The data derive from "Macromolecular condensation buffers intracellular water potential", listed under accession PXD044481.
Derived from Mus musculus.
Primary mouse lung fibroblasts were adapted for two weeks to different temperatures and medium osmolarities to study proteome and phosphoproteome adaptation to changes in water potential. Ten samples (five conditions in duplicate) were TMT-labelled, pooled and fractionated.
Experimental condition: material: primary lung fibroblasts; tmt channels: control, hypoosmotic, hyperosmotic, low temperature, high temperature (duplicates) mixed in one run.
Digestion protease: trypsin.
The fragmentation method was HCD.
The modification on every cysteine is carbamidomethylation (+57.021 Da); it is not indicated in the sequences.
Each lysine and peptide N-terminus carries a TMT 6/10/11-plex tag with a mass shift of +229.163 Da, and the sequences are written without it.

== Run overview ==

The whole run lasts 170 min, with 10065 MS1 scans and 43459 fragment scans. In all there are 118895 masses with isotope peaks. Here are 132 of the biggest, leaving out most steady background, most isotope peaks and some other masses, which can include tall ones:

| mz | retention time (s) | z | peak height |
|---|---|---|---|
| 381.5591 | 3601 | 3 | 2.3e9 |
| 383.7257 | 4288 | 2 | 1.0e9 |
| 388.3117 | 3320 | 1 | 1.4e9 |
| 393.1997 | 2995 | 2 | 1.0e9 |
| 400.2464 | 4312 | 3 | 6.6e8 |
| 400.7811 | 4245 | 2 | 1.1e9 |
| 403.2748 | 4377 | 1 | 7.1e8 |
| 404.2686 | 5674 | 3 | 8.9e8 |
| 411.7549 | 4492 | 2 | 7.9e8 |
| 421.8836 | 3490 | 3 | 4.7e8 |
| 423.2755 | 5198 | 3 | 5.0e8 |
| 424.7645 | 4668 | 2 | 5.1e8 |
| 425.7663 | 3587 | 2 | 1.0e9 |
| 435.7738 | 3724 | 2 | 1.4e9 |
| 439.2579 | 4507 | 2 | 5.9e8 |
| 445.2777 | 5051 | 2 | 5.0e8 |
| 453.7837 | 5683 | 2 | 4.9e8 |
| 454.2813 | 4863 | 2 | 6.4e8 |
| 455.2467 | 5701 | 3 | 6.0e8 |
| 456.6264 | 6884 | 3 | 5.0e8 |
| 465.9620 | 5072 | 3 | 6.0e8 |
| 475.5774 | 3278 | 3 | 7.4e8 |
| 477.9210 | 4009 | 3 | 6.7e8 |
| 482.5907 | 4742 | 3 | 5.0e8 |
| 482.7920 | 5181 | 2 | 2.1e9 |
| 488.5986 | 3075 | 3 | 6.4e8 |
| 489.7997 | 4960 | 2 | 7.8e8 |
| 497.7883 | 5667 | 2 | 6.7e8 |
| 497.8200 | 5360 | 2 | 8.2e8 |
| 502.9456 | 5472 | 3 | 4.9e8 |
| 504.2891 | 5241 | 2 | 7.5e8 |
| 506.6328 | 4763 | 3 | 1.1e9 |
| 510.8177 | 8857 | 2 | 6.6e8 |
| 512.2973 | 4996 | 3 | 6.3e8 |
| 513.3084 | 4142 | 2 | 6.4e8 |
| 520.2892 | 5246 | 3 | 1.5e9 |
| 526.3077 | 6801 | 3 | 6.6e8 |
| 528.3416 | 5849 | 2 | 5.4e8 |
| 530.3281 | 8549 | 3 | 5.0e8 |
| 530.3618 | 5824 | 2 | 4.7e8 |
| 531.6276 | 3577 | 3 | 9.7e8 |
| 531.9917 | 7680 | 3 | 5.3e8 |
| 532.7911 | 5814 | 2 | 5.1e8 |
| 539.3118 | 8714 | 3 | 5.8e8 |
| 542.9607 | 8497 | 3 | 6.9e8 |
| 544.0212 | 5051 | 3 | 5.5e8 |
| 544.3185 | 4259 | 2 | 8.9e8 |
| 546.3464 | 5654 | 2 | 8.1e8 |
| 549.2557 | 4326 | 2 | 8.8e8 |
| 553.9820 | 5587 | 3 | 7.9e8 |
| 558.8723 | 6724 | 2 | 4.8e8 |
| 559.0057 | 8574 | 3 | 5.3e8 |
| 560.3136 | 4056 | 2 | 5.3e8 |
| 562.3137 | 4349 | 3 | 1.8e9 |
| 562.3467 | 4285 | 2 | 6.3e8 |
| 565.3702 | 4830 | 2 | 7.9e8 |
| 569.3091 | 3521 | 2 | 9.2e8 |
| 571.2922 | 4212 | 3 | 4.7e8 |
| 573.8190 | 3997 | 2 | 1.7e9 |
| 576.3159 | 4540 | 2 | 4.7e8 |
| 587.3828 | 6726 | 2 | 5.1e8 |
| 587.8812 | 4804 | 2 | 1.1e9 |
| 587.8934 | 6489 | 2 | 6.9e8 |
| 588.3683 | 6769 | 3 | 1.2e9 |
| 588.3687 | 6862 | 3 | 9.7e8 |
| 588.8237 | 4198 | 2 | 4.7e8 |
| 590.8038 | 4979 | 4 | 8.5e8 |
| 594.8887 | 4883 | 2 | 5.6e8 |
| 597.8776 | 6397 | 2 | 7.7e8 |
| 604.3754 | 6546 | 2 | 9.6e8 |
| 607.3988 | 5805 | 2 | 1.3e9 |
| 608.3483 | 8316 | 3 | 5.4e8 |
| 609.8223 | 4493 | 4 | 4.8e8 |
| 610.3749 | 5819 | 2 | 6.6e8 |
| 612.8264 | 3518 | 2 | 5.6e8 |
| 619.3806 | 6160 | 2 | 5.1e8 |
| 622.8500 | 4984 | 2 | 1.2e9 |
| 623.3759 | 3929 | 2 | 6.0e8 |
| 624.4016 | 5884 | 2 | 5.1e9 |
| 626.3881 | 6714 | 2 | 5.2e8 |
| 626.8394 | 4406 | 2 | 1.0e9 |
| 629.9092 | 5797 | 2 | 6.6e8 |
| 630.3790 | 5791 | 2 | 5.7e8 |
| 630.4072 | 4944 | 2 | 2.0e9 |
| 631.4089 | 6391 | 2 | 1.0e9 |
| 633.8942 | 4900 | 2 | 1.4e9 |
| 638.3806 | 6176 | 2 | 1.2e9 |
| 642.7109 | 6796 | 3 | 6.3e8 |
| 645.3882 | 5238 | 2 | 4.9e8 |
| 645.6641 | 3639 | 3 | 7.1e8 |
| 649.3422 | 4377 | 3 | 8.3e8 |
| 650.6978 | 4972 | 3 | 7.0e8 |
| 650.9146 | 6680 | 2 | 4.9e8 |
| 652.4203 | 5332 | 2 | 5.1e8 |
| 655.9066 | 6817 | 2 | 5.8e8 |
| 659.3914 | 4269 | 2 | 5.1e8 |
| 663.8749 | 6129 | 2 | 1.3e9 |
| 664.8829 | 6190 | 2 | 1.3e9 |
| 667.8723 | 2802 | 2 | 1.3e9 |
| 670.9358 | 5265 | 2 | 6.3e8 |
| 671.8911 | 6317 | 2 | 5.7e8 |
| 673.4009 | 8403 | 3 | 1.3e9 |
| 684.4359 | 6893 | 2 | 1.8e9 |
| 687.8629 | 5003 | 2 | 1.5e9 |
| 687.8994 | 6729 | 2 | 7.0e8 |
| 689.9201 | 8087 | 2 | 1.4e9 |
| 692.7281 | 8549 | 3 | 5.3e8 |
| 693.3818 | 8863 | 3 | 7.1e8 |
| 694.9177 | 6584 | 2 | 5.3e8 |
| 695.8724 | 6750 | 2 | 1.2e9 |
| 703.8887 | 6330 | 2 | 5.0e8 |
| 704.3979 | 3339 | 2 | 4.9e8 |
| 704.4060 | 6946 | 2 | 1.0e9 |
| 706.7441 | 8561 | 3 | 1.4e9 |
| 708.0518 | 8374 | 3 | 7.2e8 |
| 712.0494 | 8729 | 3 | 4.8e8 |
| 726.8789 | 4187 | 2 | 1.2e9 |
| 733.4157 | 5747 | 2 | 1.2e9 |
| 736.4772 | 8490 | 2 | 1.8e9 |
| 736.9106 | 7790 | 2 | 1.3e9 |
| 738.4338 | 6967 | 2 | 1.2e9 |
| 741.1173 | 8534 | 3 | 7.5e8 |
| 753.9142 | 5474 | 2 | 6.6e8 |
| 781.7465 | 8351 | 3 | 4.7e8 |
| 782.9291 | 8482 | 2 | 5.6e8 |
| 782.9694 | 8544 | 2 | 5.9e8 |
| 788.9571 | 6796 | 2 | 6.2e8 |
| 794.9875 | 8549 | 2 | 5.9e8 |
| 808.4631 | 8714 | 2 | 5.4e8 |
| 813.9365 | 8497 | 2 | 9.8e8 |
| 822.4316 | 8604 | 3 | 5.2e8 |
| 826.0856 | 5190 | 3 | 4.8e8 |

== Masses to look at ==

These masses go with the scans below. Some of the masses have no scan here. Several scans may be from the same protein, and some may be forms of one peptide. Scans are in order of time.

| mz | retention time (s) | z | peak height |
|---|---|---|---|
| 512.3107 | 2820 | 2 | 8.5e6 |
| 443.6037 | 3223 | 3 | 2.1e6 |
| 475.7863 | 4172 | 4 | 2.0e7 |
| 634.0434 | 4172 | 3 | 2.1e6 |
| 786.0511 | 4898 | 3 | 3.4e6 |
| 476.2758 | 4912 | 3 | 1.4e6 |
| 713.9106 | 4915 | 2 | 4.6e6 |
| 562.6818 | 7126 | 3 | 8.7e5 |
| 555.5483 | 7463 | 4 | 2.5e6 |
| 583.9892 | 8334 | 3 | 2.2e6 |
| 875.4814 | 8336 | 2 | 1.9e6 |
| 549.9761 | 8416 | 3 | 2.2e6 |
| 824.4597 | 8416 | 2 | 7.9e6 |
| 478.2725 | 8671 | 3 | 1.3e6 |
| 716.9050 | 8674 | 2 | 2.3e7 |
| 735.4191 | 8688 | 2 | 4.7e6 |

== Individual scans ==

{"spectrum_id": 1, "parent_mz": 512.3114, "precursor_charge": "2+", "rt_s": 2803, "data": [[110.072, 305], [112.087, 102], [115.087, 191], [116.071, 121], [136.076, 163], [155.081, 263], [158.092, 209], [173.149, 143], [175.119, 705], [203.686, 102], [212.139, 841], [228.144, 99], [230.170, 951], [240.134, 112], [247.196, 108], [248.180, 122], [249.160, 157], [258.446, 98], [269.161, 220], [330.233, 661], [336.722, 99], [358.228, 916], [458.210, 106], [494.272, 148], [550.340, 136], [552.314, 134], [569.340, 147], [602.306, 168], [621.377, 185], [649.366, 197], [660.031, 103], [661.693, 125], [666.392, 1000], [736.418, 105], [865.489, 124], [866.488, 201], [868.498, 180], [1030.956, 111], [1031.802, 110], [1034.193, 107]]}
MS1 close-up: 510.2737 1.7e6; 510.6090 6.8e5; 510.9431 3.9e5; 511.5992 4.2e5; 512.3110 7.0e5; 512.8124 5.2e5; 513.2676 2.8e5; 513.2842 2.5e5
Peak annotations:
666.392 y6
230.170 cleaved tag
358.228 b1
175.119 y1
330.233 a1
158.092 y1-NH3
649.366 y6-NH3
569.340 y5
552.314 y5-NH3
736.418 b5
112.087 Imm-R-NH3
Match: QPPPSIR - probable, 95%
From: Protein PRRC2C (Prrc2c, Q3TLH4)

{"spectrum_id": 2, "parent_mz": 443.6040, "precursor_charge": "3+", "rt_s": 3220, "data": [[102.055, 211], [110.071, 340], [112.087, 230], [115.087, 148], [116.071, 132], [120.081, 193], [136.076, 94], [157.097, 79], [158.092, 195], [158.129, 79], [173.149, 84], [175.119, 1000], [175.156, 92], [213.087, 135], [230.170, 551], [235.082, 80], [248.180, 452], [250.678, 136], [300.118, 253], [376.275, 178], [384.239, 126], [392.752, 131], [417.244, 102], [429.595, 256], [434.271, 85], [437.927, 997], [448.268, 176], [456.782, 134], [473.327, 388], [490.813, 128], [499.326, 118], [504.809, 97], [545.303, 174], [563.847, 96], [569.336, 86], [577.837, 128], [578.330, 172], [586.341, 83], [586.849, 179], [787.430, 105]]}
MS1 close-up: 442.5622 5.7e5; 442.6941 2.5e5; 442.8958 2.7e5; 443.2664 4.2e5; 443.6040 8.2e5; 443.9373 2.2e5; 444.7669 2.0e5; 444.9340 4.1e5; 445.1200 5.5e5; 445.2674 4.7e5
Peak annotations:
175.119 y1
437.927 parent-NH3+++
230.170 cleaved tag
112.087 Imm-R-NH3
102.055 Imm-E
158.092 y1-NH3
448.268 b5-NH3++
545.303 y4
456.782 b5++
392.752 b4++
384.239 b4-NH3++
787.430 y6
417.244 y3
504.809 b6-NH3++
569.336 b7-NH3++
Match: RRLEQLER - probable, 95%
From: Coiled-coil domain-containing protein 124 (Ccdc124, Q9D8X2)

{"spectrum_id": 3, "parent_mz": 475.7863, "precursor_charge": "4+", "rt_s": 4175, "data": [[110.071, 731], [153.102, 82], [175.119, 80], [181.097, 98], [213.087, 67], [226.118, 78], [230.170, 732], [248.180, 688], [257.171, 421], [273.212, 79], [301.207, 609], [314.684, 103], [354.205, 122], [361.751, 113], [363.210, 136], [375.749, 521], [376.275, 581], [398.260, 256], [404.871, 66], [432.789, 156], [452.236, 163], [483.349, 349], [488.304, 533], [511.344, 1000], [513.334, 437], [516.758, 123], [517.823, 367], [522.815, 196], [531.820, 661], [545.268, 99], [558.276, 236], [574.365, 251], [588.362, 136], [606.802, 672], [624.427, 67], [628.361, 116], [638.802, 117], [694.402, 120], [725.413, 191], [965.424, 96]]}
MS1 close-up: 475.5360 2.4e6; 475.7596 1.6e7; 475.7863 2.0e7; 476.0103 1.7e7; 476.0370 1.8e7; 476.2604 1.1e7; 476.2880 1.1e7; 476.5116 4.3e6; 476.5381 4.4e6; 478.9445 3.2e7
Peak annotations:
230.170 cleaved tag
110.071 Imm-H
531.820 b5++
376.275 y1
488.304 b4++
375.749 b2++
513.334 y2
257.171 y2++
522.815 b5-H2O++
725.413 y4
363.210 y4++
588.362 b6++
354.205 y4-H2O++
694.402 b8++
628.361 y3
314.684 y3++
226.118 internal PQ
213.087 internal PD
Match: YKPQSLPDHK - confident, 99%
From: Tissue alpha-L-fucosidase (Fuca1, Q99LJ1)

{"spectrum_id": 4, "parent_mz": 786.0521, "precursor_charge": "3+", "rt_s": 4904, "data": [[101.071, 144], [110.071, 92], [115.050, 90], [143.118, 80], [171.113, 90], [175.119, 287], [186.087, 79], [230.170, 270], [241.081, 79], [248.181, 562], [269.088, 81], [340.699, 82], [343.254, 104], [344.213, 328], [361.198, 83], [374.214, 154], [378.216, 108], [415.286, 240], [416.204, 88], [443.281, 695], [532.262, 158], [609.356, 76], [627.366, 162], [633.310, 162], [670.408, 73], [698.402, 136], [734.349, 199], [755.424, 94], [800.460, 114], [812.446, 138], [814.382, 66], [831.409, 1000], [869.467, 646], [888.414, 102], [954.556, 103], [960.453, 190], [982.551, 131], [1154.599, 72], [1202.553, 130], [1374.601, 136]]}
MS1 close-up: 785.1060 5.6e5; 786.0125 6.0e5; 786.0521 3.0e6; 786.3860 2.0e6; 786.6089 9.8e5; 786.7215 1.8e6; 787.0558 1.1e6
Peak annotations:
831.409 y7
443.281 b2
869.467 b8
344.213 b1
175.119 y1
230.170 cleaved tag
415.286 a2
960.453 y8
633.310 y5
627.366 b4
532.262 y4
101.071 Imm-Q
812.446 b7
1374.601 y13
698.402 b5
982.551 b9
1202.553 y11
954.556 a9
755.424 b6
115.050 internal GG
171.113 internal GI
416.204 y7++
361.198 y2
143.118 internal GI-CO
186.087 internal GQ
609.356 b4-H2O
670.408 a5
1154.599 b11
814.382 y7-NH3
Match: NVPSAGGGIGDGGQEPTTGNWR - confident, 99%
From: Dynamin-1-like protein (Dnm1l, Q8K1M6)

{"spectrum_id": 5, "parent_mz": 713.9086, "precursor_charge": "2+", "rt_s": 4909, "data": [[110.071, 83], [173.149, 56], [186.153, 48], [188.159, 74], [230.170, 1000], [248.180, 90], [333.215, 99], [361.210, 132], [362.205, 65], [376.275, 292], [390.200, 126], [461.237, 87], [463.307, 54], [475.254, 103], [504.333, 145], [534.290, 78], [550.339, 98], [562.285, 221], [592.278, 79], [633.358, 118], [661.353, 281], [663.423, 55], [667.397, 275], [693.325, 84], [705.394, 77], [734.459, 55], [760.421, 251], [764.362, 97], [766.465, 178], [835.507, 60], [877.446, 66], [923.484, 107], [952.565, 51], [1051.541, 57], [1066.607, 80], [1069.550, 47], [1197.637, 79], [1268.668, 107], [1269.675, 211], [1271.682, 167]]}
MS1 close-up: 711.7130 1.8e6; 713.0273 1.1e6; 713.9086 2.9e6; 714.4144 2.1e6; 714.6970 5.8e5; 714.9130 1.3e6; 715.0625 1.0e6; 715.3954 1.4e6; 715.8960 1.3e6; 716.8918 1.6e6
Peak annotations:
230.170 cleaved tag
376.275 y1
661.353 b4
667.397 y3
760.421 b5
562.285 b3
766.465 y4
504.333 y2
361.210 b1
633.358 a4
923.484 b6
475.254 b2
333.215 a1
1066.607 y7
534.290 a3
705.394 parent-NH3++
362.205 internal VVY
1051.541 b7
952.565 y6
Match: MNSVVYQK - confident, 99%
From: Protein PRRC2C (Prrc2c, Q3TLH4)
Another precursor seems to contribute: CAMTALSSK/2 at m/z 713.90, with b2 461.237, y2 463.307, y3 550.339, b3 592.278, y4 663.423, b4 693.325, y5 734.459, b5 764.362, y6 835.507, b6 877.446

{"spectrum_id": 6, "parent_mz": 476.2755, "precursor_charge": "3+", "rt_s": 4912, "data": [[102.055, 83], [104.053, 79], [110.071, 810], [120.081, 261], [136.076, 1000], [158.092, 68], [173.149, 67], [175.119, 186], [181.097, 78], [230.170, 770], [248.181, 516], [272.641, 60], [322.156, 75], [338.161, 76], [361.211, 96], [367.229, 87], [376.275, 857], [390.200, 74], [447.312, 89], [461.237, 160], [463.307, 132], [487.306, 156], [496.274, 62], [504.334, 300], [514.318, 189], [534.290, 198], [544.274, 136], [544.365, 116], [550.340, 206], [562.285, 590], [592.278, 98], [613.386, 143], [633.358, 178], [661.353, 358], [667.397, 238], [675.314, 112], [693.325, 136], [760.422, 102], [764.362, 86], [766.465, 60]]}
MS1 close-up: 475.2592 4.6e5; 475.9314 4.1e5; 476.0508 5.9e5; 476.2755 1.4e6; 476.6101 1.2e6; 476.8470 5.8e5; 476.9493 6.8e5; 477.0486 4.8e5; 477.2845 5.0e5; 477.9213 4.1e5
Same neutral mass as scan 5, at another charge and at about the same time. Recurring here: that scan's b1, b3, b4, b5, y1, y2, y3 and y4.
Peak annotations:
136.076 Imm-Y
376.275 y1
230.170 cleaved tag
562.285 b3
661.353 b4
504.334 y2
667.397 y3
534.290 a3
633.358 a4
487.306 y2-NH3
544.274 b3-H2O
760.422 b5
361.211 b1
104.053 Imm-M
766.465 y4
Match: MNSVVYQK - confident, 99%
From: Protein PRRC2C (Prrc2c, Q3TLH4)

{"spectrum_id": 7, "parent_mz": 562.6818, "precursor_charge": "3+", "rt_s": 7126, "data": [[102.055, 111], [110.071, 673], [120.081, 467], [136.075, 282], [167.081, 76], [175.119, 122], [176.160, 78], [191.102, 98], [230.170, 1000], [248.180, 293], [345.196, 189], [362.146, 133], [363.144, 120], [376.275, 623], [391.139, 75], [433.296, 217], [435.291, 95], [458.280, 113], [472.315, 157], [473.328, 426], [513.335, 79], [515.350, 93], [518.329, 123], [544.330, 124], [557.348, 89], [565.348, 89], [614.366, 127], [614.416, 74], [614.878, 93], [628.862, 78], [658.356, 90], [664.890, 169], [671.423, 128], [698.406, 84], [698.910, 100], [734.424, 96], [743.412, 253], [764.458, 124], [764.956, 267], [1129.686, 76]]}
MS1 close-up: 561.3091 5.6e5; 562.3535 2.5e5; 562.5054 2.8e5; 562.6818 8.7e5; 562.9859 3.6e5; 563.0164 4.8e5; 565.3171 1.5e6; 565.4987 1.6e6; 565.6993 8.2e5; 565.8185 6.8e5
Peak annotations:
230.170 cleaved tag
376.275 y1
743.412 b5
345.196 b1
472.315 y7++
671.423 y11++
614.366 b4
458.280 b2
102.055 Imm-E
614.878 y10++
515.350 y2-NH3
557.348 b3
565.348 y9++
1129.686 y9
614.416 y3-NH3
Match: DLVGELGAAVRK - confident, 99%
From: Tissue alpha-L-fucosidase (Fuca1, Q99LJ1)

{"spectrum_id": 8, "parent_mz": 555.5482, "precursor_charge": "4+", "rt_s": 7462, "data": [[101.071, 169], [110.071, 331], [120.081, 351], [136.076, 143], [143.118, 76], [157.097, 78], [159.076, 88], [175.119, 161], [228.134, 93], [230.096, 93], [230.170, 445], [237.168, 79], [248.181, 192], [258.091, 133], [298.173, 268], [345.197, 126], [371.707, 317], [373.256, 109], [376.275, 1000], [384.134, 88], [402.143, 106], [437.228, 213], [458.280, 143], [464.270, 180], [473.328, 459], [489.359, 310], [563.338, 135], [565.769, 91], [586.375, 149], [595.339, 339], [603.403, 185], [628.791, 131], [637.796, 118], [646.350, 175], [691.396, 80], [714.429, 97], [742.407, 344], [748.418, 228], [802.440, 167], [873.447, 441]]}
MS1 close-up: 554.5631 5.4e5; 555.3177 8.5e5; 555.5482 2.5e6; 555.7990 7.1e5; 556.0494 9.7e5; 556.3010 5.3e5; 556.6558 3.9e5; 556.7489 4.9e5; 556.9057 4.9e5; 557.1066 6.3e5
Peak annotations:
376.275 y1
230.170 cleaved tag
873.447 b5
120.081 Imm-F
742.407 b4
595.339 b3
110.071 Imm-H
371.707 b4++
489.359 y2
298.173 b3++
437.228 b5++
603.403 y3
586.375 y3-NH3
458.280 b2
258.091 internal PC
628.791 b9-H2O++
345.197 b1
637.796 b9++
402.143 internal PCSG
714.429 y5-NH3
228.134 internal NI
230.096 internal PC-CO
565.769 b7++
159.076 internal TG
Match: DIHFMPCSGLTGANIK - possible, 50% or DIHFMPCSGLTGANLK - possible, 50%
Mass alone cannot separate the I and L versions.
From: Eukaryotic peptide chain release factor GTP-binding subunit ERF3B (Gspt2, Q149F3) (or a close relative)

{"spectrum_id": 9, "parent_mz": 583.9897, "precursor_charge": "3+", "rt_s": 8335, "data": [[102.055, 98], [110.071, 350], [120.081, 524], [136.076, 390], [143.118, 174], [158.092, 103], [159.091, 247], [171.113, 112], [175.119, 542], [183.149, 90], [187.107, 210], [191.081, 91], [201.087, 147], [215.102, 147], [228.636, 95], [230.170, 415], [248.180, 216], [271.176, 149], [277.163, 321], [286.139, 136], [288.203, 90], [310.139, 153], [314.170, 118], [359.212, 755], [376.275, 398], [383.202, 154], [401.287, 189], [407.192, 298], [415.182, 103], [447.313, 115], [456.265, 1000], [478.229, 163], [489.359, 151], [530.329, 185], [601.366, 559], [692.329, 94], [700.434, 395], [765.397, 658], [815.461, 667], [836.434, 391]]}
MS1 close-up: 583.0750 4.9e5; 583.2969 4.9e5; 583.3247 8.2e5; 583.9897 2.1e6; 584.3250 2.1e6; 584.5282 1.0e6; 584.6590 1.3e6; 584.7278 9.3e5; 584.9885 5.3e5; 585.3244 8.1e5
Peak annotations:
456.265 b2
359.212 b1
815.461 y7
765.397 b5
601.366 y5
175.119 y1
230.170 cleaved tag
700.434 y6
836.434 b6
407.192 internal PPPD
187.107 internal VD-CO
401.287 y3
530.329 y4
143.118 internal AV-CO
478.229 internal PPPDA
310.139 internal PPD
271.176 y2-NH3
201.087 internal AE
215.102 internal VD
286.139 internal DAV
314.170 internal VDV
171.113 internal AV
158.092 y1-NH3
415.182 internal DVAE
102.055 Imm-E
288.203 y2
Match: EPPPDAVDVAELLR - confident, 99%
From: Malonyl-CoA-acyl carrier protein transacylase, mitochondrial (Mcat, Q8R3F5)

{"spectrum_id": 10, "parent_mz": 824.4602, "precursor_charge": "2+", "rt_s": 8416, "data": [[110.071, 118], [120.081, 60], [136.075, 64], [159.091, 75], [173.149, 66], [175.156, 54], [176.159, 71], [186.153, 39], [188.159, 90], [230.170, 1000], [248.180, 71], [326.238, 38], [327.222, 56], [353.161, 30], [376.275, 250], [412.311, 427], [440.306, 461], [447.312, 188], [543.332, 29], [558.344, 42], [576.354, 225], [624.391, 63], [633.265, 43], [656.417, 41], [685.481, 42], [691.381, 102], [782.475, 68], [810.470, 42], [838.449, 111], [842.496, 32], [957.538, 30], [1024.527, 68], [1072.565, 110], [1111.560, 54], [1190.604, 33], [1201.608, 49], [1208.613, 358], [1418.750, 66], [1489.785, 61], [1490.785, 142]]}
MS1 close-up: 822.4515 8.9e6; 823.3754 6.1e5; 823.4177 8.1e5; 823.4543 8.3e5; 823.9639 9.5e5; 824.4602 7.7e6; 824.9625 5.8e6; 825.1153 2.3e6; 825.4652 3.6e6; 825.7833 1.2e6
Peak annotations:
230.170 cleaved tag
440.306 b2
412.311 a2
1208.613 y8
376.275 y1
576.354 y3
447.312 y2
838.449 y5
1072.565 b7
691.381 y4
159.091 Imm-W
782.475 a5
1024.527 y6
624.391 b4
120.081 Imm-F
327.222 b1
1111.560 y7
1201.608 b8
633.265 internal PSWFD
810.470 b5
558.344 y3-H2O
1190.604 y8-H2O
957.538 b6
Match: PLPSWFDEAK - confident, 99%
From: Tissue alpha-L-fucosidase (Fuca1, Q99LJ1)

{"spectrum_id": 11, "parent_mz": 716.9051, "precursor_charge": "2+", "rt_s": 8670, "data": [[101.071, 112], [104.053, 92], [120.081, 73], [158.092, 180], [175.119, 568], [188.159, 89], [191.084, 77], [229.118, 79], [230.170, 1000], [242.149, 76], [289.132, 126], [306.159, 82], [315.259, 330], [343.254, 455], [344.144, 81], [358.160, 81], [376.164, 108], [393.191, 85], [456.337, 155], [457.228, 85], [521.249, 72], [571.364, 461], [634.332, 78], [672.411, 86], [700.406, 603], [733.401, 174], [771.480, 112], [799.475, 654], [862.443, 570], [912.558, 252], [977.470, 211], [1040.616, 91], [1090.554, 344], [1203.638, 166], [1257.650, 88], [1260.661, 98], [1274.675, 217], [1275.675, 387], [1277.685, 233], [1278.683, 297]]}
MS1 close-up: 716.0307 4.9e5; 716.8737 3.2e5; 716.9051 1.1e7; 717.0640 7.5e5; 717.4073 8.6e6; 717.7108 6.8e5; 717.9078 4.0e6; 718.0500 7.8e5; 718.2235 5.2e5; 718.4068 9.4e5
Peak annotations:
230.170 cleaved tag
799.475 b5
700.406 b4
862.443 y7
175.119 y1
571.364 b3
343.254 b1
1090.554 y9
315.259 a1
912.558 b6
977.470 y8
158.092 y1-NH3
733.401 y6
456.337 b2
289.132 y2-NH3
101.071 Imm-Q
771.480 a5
376.164 y3-NH3
104.053 Imm-M
1040.616 b7
672.411 a4
393.191 y3
457.228 internal LDEV
306.159 y2
358.160 internal LDE
344.144 internal DEV
229.118 internal LD
634.332 y5
242.149 internal IQ
521.249 y4
Match: LLDEVIQSMR - confident, 99%
From: Exosome complex component RRP43 (Exosc8, Q9D753)

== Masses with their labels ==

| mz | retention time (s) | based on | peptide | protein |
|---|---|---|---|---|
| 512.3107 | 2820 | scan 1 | QPPPSIR | Prrc2c |
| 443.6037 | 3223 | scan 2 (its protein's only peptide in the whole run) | RRLEQLER | Ccdc124 (rests on one peptide) |
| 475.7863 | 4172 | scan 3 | YKPQSLPDHK | Fuca1 |
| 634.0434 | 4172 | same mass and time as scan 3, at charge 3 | YKPQSLPDHK | Fuca1 |
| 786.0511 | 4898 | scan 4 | NVPSAGGGIGDGGQEPTTGNWR | Dnm1l |
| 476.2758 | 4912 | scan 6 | MNSVVYQK | Prrc2c |
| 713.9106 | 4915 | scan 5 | MNSVVYQK | Prrc2c |
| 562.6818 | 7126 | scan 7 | DLVGELGAAVRK | Fuca1 |
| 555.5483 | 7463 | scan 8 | DIHFMPCSGLTGANIK (I or L uncertain) | Gspt2 (or a close relative) |
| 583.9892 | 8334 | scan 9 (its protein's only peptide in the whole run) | EPPPDAVDVAELLR | Mcat (rests on one peptide) |
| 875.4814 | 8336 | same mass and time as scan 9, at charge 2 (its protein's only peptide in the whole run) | EPPPDAVDVAELLR | Mcat (rests on one peptide) |
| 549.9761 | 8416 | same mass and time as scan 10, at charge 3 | PLPSWFDEAK | Fuca1 |
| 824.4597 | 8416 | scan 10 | PLPSWFDEAK | Fuca1 |
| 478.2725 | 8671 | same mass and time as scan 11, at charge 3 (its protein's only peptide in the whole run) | LLDEVIQSMR | Exosc8 (rests on one peptide) |
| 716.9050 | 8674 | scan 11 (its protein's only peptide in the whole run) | LLDEVIQSMR | Exosc8 (rests on one peptide) |
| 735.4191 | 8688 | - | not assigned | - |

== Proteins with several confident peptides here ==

- Scans 1, 5 and 6: 2 peptides of Protein PRRC2C (Prrc2c, Q3TLH4). These scans cover residues 1905-1911 and 2654-2661 of its 2846 residues.
- Scans 3, 7 and 10: 3 peptides of Tissue alpha-L-fucosidase (Fuca1, Q99LJ1). These scans cover residues 34-43, 149-160 and 269-278 of its 452 residues.